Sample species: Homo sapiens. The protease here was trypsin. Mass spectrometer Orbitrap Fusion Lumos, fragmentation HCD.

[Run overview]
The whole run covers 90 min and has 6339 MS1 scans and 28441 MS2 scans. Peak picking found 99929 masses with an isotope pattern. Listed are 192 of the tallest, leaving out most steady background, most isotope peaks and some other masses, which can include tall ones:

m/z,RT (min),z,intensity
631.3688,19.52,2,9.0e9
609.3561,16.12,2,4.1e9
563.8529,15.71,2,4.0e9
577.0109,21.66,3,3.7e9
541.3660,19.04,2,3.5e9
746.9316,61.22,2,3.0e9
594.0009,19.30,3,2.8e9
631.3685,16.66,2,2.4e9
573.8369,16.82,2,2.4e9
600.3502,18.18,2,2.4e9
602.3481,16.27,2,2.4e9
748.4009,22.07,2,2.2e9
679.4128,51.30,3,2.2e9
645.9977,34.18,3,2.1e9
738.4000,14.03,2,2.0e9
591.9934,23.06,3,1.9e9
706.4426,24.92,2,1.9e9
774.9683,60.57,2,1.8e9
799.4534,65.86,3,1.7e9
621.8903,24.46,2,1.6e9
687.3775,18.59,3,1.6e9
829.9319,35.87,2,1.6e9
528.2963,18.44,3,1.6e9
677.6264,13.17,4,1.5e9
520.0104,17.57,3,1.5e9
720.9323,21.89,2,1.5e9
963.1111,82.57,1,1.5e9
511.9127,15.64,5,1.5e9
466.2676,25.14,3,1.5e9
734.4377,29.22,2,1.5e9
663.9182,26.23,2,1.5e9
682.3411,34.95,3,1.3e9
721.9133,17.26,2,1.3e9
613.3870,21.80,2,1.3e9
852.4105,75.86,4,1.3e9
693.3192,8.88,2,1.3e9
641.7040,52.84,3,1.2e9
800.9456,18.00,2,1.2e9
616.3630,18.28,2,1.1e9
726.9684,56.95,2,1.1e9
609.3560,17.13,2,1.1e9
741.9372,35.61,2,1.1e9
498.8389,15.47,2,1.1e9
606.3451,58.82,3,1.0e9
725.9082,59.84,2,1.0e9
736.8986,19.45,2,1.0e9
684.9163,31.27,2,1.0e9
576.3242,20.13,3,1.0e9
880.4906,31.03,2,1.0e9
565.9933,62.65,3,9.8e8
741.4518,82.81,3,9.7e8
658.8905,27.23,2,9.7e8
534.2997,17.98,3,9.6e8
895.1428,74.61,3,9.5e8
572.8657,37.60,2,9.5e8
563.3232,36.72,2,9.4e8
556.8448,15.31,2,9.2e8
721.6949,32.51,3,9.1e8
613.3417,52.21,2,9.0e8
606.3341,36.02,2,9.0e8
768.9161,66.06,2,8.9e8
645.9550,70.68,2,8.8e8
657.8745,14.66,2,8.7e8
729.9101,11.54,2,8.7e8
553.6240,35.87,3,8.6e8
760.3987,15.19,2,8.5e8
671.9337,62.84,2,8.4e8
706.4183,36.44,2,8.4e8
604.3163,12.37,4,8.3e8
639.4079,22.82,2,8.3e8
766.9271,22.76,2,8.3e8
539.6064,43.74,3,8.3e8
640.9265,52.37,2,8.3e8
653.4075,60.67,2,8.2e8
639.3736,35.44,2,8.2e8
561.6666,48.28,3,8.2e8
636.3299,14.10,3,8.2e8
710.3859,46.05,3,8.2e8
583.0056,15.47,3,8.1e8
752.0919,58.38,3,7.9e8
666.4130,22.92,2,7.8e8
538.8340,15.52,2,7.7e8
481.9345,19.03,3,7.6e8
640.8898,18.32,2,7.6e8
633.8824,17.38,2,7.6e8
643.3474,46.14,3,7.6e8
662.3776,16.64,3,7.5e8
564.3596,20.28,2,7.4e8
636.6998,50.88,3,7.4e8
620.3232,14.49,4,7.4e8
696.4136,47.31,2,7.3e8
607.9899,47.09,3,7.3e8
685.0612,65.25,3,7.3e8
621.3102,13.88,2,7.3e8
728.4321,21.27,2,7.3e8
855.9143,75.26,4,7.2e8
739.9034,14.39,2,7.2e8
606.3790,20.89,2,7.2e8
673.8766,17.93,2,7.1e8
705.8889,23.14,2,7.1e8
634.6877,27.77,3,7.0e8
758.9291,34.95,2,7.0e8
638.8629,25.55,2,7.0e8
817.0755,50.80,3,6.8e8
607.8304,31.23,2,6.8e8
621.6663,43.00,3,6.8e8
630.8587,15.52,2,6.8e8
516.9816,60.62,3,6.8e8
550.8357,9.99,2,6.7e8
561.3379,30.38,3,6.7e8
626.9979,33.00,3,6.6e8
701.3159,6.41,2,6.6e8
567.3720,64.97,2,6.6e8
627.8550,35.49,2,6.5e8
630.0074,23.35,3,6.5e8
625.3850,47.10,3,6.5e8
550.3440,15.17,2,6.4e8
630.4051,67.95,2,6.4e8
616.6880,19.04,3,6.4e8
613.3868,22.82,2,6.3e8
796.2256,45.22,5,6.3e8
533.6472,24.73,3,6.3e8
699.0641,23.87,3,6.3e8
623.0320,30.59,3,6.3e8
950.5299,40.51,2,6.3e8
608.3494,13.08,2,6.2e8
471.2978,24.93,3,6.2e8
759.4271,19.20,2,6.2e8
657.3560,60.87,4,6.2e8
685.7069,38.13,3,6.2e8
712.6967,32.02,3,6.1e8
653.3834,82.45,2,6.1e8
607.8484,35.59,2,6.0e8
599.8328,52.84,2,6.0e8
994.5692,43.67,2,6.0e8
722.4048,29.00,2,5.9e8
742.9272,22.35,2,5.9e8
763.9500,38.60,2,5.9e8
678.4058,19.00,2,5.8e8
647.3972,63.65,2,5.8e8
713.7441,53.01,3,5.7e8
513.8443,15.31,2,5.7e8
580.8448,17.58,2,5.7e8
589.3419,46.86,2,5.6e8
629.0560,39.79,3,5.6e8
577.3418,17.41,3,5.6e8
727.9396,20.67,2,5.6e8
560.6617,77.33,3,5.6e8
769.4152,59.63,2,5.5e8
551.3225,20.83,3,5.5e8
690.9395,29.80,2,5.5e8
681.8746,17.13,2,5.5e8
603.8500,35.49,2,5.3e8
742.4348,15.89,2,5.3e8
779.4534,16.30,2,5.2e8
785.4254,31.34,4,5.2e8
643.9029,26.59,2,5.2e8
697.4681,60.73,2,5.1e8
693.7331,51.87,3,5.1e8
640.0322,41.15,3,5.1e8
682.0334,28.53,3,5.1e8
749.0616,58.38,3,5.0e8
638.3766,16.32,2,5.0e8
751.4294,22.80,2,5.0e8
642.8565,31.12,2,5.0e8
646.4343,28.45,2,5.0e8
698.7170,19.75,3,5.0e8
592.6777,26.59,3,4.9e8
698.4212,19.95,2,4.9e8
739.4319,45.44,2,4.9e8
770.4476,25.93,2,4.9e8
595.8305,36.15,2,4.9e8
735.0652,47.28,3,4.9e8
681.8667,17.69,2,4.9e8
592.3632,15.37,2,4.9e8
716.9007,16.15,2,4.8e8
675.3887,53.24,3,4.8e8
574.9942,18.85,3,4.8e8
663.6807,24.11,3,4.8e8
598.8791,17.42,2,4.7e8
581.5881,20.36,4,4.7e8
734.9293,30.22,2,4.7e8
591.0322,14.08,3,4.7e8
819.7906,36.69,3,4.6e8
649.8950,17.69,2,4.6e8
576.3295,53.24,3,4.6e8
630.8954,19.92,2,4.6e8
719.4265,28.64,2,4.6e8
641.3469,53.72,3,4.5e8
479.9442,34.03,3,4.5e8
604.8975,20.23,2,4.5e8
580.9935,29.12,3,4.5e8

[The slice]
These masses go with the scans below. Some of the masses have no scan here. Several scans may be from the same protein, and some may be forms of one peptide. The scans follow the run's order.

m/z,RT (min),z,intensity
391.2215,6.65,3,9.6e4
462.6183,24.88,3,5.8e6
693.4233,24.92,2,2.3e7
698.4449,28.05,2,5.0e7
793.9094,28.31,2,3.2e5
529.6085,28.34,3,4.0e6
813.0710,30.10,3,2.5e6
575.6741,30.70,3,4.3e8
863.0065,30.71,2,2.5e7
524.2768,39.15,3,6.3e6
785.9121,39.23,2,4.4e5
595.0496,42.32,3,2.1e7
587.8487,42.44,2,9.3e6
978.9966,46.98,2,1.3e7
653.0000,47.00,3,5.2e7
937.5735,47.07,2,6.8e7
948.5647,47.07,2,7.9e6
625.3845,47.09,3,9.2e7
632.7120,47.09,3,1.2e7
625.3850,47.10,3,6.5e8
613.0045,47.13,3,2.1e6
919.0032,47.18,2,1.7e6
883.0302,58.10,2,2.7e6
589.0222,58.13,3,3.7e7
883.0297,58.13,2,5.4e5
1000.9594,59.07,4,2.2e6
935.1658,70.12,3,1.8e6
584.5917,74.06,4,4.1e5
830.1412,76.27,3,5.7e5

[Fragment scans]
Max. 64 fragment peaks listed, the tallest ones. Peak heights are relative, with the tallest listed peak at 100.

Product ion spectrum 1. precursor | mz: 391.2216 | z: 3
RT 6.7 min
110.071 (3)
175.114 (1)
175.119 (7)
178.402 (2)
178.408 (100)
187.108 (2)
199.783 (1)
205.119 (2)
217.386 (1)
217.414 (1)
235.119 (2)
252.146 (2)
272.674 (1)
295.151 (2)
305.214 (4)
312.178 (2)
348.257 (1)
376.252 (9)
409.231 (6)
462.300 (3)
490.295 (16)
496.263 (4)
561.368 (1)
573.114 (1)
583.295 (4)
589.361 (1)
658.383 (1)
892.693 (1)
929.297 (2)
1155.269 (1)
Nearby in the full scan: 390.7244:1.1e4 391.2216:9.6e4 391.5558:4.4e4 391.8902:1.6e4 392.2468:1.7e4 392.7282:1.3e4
Sequences that fit: {"(+304.21)-ANVSSPHR": "99%"}
Assigned peaks:
y1 175.119
y2 312.178
y3 409.231
y3^2 205.119
y4 496.263
y5 583.295
b1 376.252
b2 490.295
b3 589.361
y2-NH3 295.151
b4-H2O 658.383
a1 348.257
a2 462.300
a3 561.368
imm H 110.071
whole tag 305.214

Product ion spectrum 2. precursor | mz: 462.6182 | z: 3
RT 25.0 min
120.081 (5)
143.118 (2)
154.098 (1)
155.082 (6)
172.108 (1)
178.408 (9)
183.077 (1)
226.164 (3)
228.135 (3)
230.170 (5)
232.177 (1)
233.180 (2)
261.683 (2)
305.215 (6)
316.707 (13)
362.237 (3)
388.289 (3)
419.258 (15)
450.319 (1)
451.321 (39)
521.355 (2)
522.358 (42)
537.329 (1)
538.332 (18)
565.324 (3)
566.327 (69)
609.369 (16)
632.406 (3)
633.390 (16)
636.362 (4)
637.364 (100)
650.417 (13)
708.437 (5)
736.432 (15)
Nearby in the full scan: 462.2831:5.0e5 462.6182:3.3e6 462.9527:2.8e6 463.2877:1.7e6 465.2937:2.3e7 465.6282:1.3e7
Sequences that fit: {"(+304.21)-GGFAVQAK(+304.21)": "99%"}
Assigned peaks:
y1 451.321
y1^2 226.164
y2 522.358
y2^2 261.683
y3 650.417
b1 362.237
b2 419.258
b3 566.327
b4 637.364
b5 736.432
y3-H2O 632.406
y3-NH3 633.390
a3 538.332
a4 609.369
a5 708.437
internal VQ 228.135
imm F 120.081
whole tag 305.215

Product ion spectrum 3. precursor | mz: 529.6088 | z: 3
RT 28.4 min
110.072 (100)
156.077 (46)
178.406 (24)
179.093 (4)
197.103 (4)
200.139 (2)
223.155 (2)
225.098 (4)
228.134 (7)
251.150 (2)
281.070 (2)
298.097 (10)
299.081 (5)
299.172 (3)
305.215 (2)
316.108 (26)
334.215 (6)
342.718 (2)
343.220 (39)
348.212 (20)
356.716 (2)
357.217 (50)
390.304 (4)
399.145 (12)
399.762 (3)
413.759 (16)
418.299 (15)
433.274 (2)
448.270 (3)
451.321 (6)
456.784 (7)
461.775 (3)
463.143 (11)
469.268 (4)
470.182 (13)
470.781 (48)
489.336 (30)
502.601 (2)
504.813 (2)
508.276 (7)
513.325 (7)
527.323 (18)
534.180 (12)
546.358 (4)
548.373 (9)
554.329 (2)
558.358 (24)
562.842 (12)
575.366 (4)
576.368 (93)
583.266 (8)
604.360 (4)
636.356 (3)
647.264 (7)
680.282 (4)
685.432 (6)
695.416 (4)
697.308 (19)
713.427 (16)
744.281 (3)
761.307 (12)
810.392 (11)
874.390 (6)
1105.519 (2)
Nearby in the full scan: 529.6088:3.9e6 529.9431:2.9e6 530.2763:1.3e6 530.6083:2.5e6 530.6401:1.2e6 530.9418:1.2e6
Sequences that fit: {"(+304.21)-LASHLNLAM(+15.99)C(+57.02)H": "99%"}
Assigned peaks:
y1 156.077
y2 316.108
y3 463.143
y4 534.180
y5 647.264
y6 761.307
y7 874.390
b1 418.299
b2 489.336
b3 576.368
b4 713.427
b4^2 357.217
b5^2 413.759
b6^2 470.781
b7^2 527.323
b8^2 562.842
b9^2 636.356
y2-H2O 298.097
y3-CH4SO 399.145
y4-CH4SO 470.182
y5-CH4SO 583.266
y6-CH4SO 697.308
y6-NH3 744.281
y7-CH4SO 810.392
y10-CH4SO 1105.519
b3-H2O 558.358
b4-H2O 695.416
b4-H2O^2 348.212
b6-H2O^2 461.775
b8-NH3^2 554.329
a1 390.304
a3 548.373
a4 685.432
prec-CH4SO^3 508.276
internal SH-CO 197.103
internal LN-CO 200.139
internal HL-CO 223.155
internal SH 225.098
internal LN 228.134
internal HL 251.150
internal NLA 299.172
imm H 110.072
whole tag 305.215

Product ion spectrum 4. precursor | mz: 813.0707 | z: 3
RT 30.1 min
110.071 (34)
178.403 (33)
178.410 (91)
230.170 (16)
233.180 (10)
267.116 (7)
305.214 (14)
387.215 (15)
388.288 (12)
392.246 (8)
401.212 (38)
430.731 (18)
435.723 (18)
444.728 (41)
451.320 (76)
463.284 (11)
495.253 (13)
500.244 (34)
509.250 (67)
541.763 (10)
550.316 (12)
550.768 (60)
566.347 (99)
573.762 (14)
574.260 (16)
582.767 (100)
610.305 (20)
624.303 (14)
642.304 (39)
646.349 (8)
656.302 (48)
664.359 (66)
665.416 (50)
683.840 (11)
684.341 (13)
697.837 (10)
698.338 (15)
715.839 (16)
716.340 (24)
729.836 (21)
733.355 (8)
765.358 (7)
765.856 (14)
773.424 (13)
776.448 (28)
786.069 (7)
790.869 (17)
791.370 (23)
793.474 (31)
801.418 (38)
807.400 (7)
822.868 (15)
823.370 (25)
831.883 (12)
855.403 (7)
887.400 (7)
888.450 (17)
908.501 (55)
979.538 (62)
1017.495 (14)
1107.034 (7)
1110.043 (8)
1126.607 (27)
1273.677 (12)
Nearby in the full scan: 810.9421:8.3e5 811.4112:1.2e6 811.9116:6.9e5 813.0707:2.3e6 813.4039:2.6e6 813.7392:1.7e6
Sequences that fit: {"(+304.21)-SASNHSEM(+15.99)FFADQVDK(+304.21)": "99%"}
Assigned peaks:
y1 451.320
y2 566.347
y3 665.416
y4 793.474
y5 908.501
y6 979.538
y7 1126.607
y8 1273.677
b1 392.246
b2 463.284
b3 550.316
b4 664.359
b5 801.418
b5^2 401.212
b6 888.450
b6^2 444.728
b7 1017.495
b7^2 509.250
b8^2 582.767
b9^2 656.302
b10^2 729.836
b11^2 765.358
b12^2 822.868
y4-NH3 776.448
b4-H2O 646.349
b6-H2O^2 435.723
b7-H2O^2 500.244
b8-H2O^2 573.762
b8-NH3^2 574.260
a5 773.424
prec-NH3^3 807.400
imm H 110.071
whole tag 305.214
b12^2 M+1 823.370

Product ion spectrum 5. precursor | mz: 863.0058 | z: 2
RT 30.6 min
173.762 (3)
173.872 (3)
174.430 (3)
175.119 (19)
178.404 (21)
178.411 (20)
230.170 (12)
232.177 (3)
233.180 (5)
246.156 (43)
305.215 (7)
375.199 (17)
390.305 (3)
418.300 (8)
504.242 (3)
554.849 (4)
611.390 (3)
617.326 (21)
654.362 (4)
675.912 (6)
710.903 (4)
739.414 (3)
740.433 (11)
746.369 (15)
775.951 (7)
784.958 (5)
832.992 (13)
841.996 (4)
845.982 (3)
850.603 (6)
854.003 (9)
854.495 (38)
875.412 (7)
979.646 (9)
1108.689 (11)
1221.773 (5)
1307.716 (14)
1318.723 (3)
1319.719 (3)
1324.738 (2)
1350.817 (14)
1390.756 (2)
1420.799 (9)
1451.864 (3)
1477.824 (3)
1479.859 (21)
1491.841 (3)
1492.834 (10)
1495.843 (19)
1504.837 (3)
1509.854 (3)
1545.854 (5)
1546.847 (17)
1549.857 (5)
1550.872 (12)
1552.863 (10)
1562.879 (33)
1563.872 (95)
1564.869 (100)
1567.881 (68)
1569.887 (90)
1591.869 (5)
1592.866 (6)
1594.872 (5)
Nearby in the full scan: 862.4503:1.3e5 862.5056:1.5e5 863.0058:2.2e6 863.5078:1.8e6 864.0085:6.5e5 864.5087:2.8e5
Sequences that fit: {"(+304.21)-LK(+304.21)EELEEAR": "99%"}
Assigned peaks:
y1 175.119
y2 246.156
y3 375.199
y4 504.242
y5 617.326
y6 746.369
y7 875.412
y8 1307.716
y8^2 654.362
b1 418.300
b2 850.603
b3 979.646
b4 1108.689
b4^2 554.849
b5 1221.773
b5^2 611.390
b6 1350.817
b6^2 675.912
b7 1479.859
b7^2 740.433
b8^2 775.951
a1 390.305
a7 1451.864
prec-H2O^2 854.003
prec-NH3^2 854.495
whole tag 305.215

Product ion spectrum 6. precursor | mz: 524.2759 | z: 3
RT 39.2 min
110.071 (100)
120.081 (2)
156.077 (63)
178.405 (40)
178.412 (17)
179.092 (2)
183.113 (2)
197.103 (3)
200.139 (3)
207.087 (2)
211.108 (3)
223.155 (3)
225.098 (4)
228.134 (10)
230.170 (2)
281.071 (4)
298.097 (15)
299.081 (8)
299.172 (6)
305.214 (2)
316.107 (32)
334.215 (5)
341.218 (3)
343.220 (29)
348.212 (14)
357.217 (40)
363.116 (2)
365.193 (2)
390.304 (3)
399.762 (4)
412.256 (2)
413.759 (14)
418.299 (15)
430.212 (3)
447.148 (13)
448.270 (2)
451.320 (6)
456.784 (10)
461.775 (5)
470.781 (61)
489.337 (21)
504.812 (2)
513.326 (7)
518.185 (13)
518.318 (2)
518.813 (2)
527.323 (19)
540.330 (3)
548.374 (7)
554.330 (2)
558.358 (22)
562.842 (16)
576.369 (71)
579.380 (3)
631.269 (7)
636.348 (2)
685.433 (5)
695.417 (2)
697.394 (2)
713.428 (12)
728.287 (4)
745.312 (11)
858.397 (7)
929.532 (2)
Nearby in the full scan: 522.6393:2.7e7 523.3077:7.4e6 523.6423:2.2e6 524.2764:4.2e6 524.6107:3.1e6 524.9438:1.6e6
Against scan 3, this peptide measures about 16.00 Da lighter. The peaks in common include that scan's b4, b4^2, b5^2, b6^2, b7^2, b8^2, y1 and y2. Shifted by that mass: scan 3's y3 to 447.148, y4 to 518.185, y5 to 631.269, y6 to 745.312, y7 to 858.397.
Sequences that fit: {"(+304.21)-LASHLNLAMC(+57.02)H": "99%"}
Assigned peaks:
y1 156.077
y2 316.107
y3 447.148
y4 518.185
y5 631.269
y6 745.312
y7 858.397
b1 418.299
b2 489.337
b3 576.369
b4 713.428
b4^2 357.217
b5^2 413.759
b6^2 470.781
b7^2 527.323
b8^2 562.842
y2-H2O 298.097
y6-NH3 728.287
b3-H2O 558.358
b4-H2O 695.417
b4-H2O^2 348.212
b6-H2O^2 461.775
b7-H2O^2 518.318
b7-NH3^2 518.813
b8-NH3^2 554.330
a1 390.304
a3 548.374
a4 685.433
internal SH-CO 197.103
internal LN-CO 200.139
internal SH-H2O 207.087
internal SH 225.098
internal LN 228.134
internal NLA 299.172
internal LNL 341.218
internal AMC(+57.02) 363.116
internal HLN 365.193
internal LNLA 412.256
internal NLAM 430.212
imm H 110.071
whole tag 305.214

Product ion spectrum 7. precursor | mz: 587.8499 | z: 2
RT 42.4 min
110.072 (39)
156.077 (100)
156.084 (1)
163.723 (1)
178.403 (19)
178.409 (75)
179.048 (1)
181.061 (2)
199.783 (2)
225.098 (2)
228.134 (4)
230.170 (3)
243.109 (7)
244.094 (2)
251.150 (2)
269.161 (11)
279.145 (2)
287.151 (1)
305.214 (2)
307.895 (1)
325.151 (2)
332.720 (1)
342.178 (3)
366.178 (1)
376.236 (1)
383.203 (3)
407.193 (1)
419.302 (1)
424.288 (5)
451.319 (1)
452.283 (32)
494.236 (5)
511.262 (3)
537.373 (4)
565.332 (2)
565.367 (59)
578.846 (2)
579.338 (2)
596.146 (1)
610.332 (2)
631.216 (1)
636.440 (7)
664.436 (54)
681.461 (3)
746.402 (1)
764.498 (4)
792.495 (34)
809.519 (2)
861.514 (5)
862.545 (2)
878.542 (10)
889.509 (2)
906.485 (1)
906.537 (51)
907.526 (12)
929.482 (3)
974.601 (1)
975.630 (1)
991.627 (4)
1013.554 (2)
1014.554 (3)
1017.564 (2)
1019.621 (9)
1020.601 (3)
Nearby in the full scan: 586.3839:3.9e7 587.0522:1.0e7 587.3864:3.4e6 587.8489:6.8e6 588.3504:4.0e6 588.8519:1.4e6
Sequences that fit: {"(+304.21)-FLVQNIH": "99%"}
Assigned peaks:
y1 156.077
y2 269.161
y3 383.203
y4 511.262
y5 610.332
b1 452.283
b2 565.367
b3 664.436
b4 792.495
b5 906.537
b6 1019.621
y2-H2O 251.150
y3-NH3 366.178
y4-NH3 494.236
b5-NH3 889.509
a1 424.288
a2 537.373
a3 636.440
a4 764.498
a5 878.542
a6 991.627
prec-H2O^2 578.846
prec-NH3^2 579.338
internal VQ 228.134
internal QN 243.109
internal VQN 342.178
imm H 110.072
whole tag 305.214

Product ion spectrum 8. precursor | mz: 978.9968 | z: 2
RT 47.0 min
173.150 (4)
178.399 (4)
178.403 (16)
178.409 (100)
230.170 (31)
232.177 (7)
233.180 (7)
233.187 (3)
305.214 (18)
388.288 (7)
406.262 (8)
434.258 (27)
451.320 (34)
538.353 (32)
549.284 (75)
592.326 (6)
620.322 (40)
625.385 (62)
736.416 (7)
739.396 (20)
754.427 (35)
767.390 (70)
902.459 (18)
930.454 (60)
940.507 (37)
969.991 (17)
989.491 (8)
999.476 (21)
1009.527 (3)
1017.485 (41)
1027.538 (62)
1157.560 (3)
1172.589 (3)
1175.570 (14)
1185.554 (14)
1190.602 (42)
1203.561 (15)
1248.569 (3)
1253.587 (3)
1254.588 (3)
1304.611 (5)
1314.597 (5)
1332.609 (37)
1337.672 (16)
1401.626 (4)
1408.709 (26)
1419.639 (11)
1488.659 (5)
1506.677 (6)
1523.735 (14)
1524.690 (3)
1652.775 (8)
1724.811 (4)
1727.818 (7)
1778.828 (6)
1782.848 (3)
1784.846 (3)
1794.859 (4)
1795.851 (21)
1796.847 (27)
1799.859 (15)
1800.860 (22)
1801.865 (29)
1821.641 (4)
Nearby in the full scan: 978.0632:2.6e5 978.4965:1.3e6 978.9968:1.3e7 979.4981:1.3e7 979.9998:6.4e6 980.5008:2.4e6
Sequences that fit: {"(+304.21)-EDAFYSWESSK(+304.21)": "99%"}
Assigned peaks:
y1 451.320
y2 538.353
y3 625.385
y4 754.427
y5 940.507
y6 1027.538
y7 1190.602
y8 1337.672
y9 1408.709
y10 1523.735
b1 434.258
b2 549.284
b3 620.322
b4 767.390
b5 930.454
b6 1017.485
b7 1203.561
b8 1332.609
b9 1419.639
b10 1506.677
y4-H2O 736.416
y6-H2O 1009.527
y7-H2O 1172.589
b6-H2O 999.476
b7-H2O 1185.554
b8-H2O 1314.597
b9-H2O 1401.626
b10-H2O 1488.659
a1 406.262
a3 592.326
a4 739.396
a5 902.459
a6 989.491
a7 1175.570
a8 1304.611
prec-H2O^2 969.991
whole tag 305.214

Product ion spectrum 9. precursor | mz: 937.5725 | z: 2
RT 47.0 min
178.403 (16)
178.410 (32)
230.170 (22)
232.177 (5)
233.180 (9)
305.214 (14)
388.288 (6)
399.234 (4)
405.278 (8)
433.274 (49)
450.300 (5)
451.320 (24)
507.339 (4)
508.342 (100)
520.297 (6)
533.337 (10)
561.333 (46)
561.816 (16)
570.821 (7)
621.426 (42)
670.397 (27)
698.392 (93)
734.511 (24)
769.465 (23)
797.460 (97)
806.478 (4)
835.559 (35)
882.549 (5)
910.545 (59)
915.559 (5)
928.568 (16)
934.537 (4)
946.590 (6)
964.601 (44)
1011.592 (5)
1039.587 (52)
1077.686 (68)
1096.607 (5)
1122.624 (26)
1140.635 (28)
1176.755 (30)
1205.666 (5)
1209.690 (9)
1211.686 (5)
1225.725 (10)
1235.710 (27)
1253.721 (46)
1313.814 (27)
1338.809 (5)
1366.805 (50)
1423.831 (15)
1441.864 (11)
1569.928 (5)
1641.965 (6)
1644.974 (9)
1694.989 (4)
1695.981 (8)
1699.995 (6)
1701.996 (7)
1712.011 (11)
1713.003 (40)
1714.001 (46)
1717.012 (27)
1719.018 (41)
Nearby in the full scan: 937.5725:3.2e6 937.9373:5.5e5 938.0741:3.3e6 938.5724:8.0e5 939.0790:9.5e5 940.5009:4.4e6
Sequences that fit: {"(+304.21)-QQHVIETLIGK(+304.21)": "99%"}
Assigned peaks:
y1 451.320
y2 508.342
y3 621.426
y4 734.511
y5 835.559
y6 964.601
y7 1077.686
y8 1176.755
y9 1313.814
y10 1441.864
b1 433.274
b2 561.333
b3 698.392
b4 797.460
b5 910.545
b6 1039.587
b6^2 520.297
b7 1140.635
b7^2 570.821
b8 1253.721
b9 1366.805
b10 1423.831
y6-H2O 946.590
b7-H2O 1122.624
b7-H2O^2 561.816
b8-H2O 1235.710
a1 405.278
a2 533.337
a3 670.397
a4 769.465
a5 882.549
a6 1011.592
a8 1225.725
a9 1338.809
prec-H2O^2 928.568
whole tag 305.214

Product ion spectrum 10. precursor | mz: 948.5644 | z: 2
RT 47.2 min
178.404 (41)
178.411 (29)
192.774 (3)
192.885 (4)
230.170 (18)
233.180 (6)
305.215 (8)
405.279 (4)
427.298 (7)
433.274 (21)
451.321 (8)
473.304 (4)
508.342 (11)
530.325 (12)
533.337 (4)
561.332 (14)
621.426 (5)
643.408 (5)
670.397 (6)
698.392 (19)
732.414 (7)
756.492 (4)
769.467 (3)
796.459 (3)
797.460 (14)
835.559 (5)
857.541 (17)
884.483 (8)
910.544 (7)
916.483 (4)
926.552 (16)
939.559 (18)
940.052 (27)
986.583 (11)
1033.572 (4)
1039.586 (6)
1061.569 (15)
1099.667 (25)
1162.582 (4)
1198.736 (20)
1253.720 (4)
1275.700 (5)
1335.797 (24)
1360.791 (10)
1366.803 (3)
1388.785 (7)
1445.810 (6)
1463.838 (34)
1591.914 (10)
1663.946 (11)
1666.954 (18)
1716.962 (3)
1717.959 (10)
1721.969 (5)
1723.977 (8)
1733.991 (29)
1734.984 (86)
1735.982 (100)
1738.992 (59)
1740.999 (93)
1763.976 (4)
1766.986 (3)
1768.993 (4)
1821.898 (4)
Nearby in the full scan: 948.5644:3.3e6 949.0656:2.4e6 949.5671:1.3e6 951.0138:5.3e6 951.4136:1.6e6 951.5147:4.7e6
Against scan 9, this peptide measures about 21.98 Da heavier. Recurring here: scan 9's b2, b3, b4, b5, y1, y2, y3 and y5. Moved by the same mass: scan 9's b6 to 1061.569, b8 to 1275.700, b9 to 1388.785, b10 to 1445.810, y6 to 986.583.
Sequences that fit: {"(+304.21)-QQHVIETLIGK(+304.21) and a sodium ion in place of a proton (+21.982 Da), position not fixed by the fragments": "90%"}
Assigned peaks:
y1 451.321
y2 508.342
y3 621.426
y5 835.559
y6 986.583
y7 1099.667
y8 1198.736
y9 1335.797
b1 433.274
b2 561.332
b3 698.392
b4 797.460
b5 910.544
b6 1061.569
b8 1275.700
b9 1388.785
b10 1445.810
a1 405.279
a2 533.337
a3 670.397
a4 769.467
a6 1033.572
a9 1360.791
prec-H2O^2 939.559
prec-NH3^2 940.052
whole tag 305.215

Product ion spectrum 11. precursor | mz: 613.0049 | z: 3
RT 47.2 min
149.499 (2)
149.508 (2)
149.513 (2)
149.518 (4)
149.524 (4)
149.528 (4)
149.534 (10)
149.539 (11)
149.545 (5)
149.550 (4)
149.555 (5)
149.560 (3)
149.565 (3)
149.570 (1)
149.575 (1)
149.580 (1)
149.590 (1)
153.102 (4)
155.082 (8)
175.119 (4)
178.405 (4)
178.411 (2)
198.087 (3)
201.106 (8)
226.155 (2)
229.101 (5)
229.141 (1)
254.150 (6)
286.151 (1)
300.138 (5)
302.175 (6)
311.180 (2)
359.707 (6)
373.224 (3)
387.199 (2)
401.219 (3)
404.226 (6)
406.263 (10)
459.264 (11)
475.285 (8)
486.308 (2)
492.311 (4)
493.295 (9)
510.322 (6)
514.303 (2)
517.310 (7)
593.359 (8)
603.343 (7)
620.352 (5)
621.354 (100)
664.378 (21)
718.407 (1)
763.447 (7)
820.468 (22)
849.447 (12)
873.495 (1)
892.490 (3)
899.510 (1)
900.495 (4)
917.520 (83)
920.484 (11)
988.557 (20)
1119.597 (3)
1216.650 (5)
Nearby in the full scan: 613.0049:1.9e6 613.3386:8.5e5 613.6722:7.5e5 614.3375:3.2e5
Sequences that fit: {"(+304.21)-TSQPMAPGVFLTQR": "99%"}
Assigned peaks:
y1 175.119
y3 404.226
y4 517.310
y5 664.378
y6 763.447
y7 820.468
y8 917.520
y8^2 459.264
y9 988.557
y10 1119.597
y11 1216.650
b1 406.263
b2 493.295
b3 621.354
b4 718.407
b5 849.447
b6 920.484
y2-NH3 286.151
y3-NH3 387.199
y6-H2O^2 373.224
y8-H2O 899.510
y8-NH3 900.495
b2-H2O 475.285
b3-H2O 603.343
a3 593.359
a6 892.490
internal PG 155.082
internal PM-CO 201.106
internal PM 229.101
internal PGV 254.150
internal PMA 300.138
internal PGVF 401.219
internal PGVFL 514.303

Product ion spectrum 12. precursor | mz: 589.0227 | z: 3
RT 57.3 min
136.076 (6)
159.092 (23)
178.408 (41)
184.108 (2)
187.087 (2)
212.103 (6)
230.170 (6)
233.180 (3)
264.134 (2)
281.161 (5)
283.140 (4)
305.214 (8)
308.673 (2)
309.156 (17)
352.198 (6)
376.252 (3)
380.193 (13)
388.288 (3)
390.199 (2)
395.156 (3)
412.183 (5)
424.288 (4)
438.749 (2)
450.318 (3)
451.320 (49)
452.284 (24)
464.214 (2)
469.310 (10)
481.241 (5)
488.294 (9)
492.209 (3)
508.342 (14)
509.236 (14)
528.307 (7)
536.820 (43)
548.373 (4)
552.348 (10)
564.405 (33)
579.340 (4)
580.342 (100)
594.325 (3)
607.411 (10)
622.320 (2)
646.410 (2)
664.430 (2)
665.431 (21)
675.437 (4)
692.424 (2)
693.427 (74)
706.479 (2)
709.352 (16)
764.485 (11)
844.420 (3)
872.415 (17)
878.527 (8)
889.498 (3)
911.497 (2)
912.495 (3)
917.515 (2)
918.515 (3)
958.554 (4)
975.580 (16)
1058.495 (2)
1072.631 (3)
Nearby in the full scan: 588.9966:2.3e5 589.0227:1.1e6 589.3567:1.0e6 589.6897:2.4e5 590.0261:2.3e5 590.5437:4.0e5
Sequences that fit: {"(+304.21)-FQIPPNAELK(+304.21)": "99%"}
Assigned peaks:
y1 451.320
y2 564.405
y4 764.485
y5 878.527
y6 975.580
y6^2 488.294
y7^2 536.820
b1 452.284
b2 580.342
b3 693.427
y3-H2O 675.437
y6-NH3 958.554
y7-NH3^2 528.307
a1 424.288
a2 552.348
a3 665.431
internal PN-CO 184.108
internal PN 212.103
internal PNA 283.140
internal PPN 309.156
internal PPNA 380.193
internal PNAE 412.183
internal PPNAE 509.236
internal PPNAEL 622.320
whole tag 305.214

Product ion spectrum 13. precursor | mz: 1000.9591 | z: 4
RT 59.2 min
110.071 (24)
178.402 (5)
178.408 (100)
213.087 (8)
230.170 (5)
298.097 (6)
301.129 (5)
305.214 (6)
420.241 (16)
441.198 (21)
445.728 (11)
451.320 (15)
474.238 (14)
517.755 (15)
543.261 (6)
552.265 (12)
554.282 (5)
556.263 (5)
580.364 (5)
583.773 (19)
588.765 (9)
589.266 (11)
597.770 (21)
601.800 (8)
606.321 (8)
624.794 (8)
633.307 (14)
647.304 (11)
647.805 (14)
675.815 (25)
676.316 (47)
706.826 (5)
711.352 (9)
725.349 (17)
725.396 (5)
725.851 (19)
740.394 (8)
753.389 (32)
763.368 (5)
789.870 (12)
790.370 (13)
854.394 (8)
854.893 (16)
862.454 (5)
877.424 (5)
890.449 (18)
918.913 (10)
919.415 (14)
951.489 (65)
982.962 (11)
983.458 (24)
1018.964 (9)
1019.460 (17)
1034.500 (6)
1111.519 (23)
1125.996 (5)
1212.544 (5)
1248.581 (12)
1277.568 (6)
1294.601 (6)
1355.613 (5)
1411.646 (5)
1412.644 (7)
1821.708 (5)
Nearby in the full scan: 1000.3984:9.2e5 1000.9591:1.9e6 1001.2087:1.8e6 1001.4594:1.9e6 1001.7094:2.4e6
Sequences that fit: {"(+304.21)-DWFHGSC(+57.02)VGVEEEEAPDIDIYHC(+57.02)PNC(+57.02)EK(+304.21)": "99%"}
Assigned peaks:
y1 451.320
y2 580.364
y3 740.394
y5 951.489
y6 1111.519
y6^2 556.263
y7 1248.581
y7^2 624.794
y8 1411.646
y13^2 982.962
b1 420.241
b2 606.321
b3 753.389
b4 890.449
b4^2 445.728
b5^2 474.238
b6 1034.500
b6^2 517.755
b7^2 597.770
b8^2 647.304
b9^2 675.815
b10^2 725.349
b11^2 789.870
b12^2 854.394
b13^2 918.913
b7-H2O^2 588.765
a3 725.396
a4 862.454
internal PD 213.087
internal HC(+57.02) 298.097
internal YH 301.129
internal PDID 441.198
internal PDIDI 554.282
imm H 110.071
whole tag 305.214
b7-H2O^2 M+1 589.266
b8^2 M+1 647.805
b10^2 M+1 725.851
b11^2 M+1 790.370
b13^2 M+1 919.415
y13^2 M+1 983.458
y8 M+1 1412.644

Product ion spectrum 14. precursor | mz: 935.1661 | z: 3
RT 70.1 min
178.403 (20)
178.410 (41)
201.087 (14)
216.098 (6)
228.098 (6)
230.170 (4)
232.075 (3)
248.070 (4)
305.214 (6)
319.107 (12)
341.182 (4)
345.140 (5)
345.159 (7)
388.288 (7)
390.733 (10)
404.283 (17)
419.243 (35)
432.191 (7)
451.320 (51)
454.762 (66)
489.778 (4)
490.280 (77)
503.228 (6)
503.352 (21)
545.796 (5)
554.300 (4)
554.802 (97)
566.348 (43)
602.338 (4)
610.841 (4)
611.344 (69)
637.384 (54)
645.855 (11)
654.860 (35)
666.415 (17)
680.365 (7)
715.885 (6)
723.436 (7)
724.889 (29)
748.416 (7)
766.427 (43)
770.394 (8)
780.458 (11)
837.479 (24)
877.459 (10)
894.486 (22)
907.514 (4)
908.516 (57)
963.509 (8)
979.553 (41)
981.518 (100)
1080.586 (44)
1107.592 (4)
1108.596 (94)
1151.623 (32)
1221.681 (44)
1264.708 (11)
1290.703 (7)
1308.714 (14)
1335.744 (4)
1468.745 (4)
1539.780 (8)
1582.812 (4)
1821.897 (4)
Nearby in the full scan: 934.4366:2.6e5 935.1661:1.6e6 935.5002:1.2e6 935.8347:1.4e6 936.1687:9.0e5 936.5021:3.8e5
Sequences that fit: {"(+304.21)-VVYGGGAAEISC(+57.02)ALAVSQEADK(+304.21)": "99%"}
Assigned peaks:
y1 451.320
y2 566.348
y3 637.384
y4 766.427
y5 894.486
y6 981.518
y7 1080.586
y8 1151.623
y9 1264.708
y10 1335.744
y12 1582.812
b1 404.283
b2 503.352
b3 666.415
b4 723.436
b5 780.458
b6 837.479
b7 908.516
b8 979.553
b9 1108.596
b10 1221.681
b11 1308.714
b12 1468.745
b13 1539.780
y4-H2O 748.416
y5-NH3 877.459
y6-H2O 963.509
b11-H2O 1290.703
internal AE 201.087
internal SQ 216.098
internal C(+57.02)A 232.075
internal SC(+57.02) 248.070
internal SC(+57.02)A 319.107
internal SQE 345.140
internal C(+57.02)AL 345.159
internal ISC(+57.02)A 432.191
whole tag 305.214

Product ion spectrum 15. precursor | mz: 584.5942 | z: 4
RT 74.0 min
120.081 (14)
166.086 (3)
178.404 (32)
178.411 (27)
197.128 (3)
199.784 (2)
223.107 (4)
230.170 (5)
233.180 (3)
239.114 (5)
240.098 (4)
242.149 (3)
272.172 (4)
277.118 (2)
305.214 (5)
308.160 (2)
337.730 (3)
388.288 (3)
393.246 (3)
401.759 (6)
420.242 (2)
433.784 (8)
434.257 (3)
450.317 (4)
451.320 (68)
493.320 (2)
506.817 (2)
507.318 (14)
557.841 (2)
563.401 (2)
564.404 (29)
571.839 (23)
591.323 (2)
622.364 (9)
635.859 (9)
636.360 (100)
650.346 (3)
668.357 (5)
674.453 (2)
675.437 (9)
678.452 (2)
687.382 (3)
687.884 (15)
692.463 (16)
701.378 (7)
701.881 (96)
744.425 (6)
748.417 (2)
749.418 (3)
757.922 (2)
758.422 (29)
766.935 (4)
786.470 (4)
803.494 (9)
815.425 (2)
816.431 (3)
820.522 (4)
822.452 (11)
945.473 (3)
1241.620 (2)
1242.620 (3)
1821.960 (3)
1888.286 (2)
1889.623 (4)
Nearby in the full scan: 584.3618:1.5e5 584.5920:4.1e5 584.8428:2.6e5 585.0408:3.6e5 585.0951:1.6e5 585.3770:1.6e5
Sequences that fit: {"(+304.21)-EK(+304.21)FEEMIQQIK(+304.21)": "99%"}
Assigned peaks:
y1 451.320
y2 564.404
y3 692.463
y4 820.522
b1 434.257
b2^2 433.784
b3^2 507.318
b4^2 571.839
b5^2 636.360
b6^2 701.881
b7^2 758.422
b8^2 822.452
y3-H2O 674.453
y3-NH3 675.437
y4-NH3 803.494
b7-H2O^2 749.418
internal IQ 242.149
internal FE 277.118
imm F 120.081
whole tag 305.214

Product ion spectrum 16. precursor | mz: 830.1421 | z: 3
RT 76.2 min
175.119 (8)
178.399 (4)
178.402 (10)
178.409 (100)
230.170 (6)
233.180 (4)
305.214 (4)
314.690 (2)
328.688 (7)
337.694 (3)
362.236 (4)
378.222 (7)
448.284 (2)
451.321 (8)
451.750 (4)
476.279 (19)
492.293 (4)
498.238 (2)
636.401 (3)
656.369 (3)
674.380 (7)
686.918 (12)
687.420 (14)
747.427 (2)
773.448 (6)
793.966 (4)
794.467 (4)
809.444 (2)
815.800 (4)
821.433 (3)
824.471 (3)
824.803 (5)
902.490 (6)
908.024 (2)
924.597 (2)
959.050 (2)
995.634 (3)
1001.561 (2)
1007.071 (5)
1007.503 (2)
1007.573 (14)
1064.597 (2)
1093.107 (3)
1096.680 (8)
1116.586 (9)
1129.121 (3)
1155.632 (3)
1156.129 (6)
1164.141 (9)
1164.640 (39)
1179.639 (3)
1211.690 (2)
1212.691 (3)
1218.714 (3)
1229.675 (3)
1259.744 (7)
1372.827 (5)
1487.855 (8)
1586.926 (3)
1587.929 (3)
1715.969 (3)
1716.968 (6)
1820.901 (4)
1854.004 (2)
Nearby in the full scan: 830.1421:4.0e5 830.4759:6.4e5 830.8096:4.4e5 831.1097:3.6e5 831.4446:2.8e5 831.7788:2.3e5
Sequences that fit: {"(+304.21)-GNPTVEVDLYTAK(+304.21)GLFR": "99%"}
Assigned peaks:
y1 175.119
y4 492.293
y5 924.597
y6 995.634
y7 1096.680
y8 1259.744
y9 1372.827
y9^2 686.918
y10 1487.855
y11 1586.926
y11^2 793.966
y12 1715.969
y13^2 908.024
y15^2 1007.071
b1 362.236
b2 476.279
b4 674.380
b5 773.448
b6 902.490
b7 1001.561
b8 1116.586
b9 1229.675
b4-H2O 656.369
a2 448.284
prec-NH3^3 824.471
whole tag 305.214
y9^2 M+1 687.420
y11^2 M+1 794.467
prec-NH3^3 M+1 824.803
y11 M+1 1587.929
y12 M+1 1716.968

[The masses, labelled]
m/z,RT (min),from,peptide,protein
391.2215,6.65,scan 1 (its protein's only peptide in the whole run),(+304.21)-ANVSSPHR,PSMF1 (rests on one peptide)
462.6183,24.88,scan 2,(+304.21)-GGFAVQAK(+304.21),BRIX1
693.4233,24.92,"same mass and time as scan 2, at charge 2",(+304.21)-GGFAVQAK(+304.21),BRIX1
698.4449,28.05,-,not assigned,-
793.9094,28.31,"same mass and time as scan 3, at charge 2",(+304.21)-LASHLNLAM(+15.99)C(+57.02)H,FKBP4
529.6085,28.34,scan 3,(+304.21)-LASHLNLAM(+15.99)C(+57.02)H,FKBP4
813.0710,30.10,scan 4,(+304.21)-SASNHSEM(+15.99)FFADQVDK(+304.21),PHF2
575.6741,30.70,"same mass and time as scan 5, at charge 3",(+304.21)-LK(+304.21)EELEEAR,EIF4G1
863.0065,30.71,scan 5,(+304.21)-LK(+304.21)EELEEAR,EIF4G1
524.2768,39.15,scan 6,(+304.21)-LASHLNLAMC(+57.02)H,FKBP4
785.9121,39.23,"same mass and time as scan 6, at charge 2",(+304.21)-LASHLNLAMC(+57.02)H,FKBP4
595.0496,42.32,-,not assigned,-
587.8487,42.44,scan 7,(+304.21)-FLVQNIH,BRIX1
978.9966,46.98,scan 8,(+304.21)-EDAFYSWESSK(+304.21),EIF4G1
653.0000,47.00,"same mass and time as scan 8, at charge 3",(+304.21)-EDAFYSWESSK(+304.21),EIF4G1
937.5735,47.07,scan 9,(+304.21)-QQHVIETLIGK(+304.21),CCT5
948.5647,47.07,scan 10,(+304.21)-QQHVIETLIGK(+304.21) with a sodium ion in place of a proton (+21.982 Da) (unlocalised),CCT5
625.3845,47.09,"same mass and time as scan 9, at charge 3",(+304.21)-QQHVIETLIGK(+304.21),CCT5
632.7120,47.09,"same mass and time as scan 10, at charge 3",(+304.21)-QQHVIETLIGK(+304.21) with a sodium ion in place of a proton (+21.982 Da); the site is not settled,CCT5
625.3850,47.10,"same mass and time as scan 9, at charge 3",(+304.21)-QQHVIETLIGK(+304.21),CCT5
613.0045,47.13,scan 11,(+304.21)-TSQPMAPGVFLTQR,PHF2
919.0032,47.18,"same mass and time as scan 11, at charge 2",(+304.21)-TSQPMAPGVFLTQR,PHF2
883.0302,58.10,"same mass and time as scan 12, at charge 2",(+304.21)-FQIPPNAELK(+304.21),FKBP4
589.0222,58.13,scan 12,(+304.21)-FQIPPNAELK(+304.21),FKBP4
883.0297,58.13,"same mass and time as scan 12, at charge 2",(+304.21)-FQIPPNAELK(+304.21),FKBP4
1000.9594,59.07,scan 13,(+304.21)-DWFHGSC(+57.02)VGVEEEEAPDIDIYHC(+57.02)PNC(+57.02)EK(+304.21),PHF2
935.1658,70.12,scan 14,(+304.21)-VVYGGGAAEISC(+57.02)ALAVSQEADK(+304.21),CCT5
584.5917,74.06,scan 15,(+304.21)-EK(+304.21)FEEMIQQIK(+304.21),CCT5
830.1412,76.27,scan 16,(+304.21)-GNPTVEVDLYTAK(+304.21)GLFR,ENO2

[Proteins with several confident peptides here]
- Scans 2 and 7: 2 peptides of Ribosome biogenesis protein BRX1 homolog (BRIX1, Q8TDN6). These scans cover residues 10-17 and 141-147 of its 353 residues.
- Scans 3, 6 and 12: 2 peptides of Peptidyl-prolyl cis-trans isomerase FKBP4 (FKBP4, Q02790). These scans cover residues 235-244 and 319-329 of its 459 residues.
- Scans 4, 11 and 13: 3 peptides of Lysine-specific demethylase PHF2 (PHF2, O75151). These scans cover residues 28-55, 286-301 and 1040-1053 of its 1096 residues.
- Scans 5 and 8: 2 peptides of Eukaryotic translation initiation factor 4 gamma 1 (EIF4G1, Q04637). These scans cover residues 880-888 and 1557-1567 of its 1599 residues.
- Scans 9, 10, 14 and 15: 3 peptides of T-complex protein 1 subunit epsilon (CCT5, P48643). These scans cover residues 283-293, 418-439 and 503-513 of its 541 residues.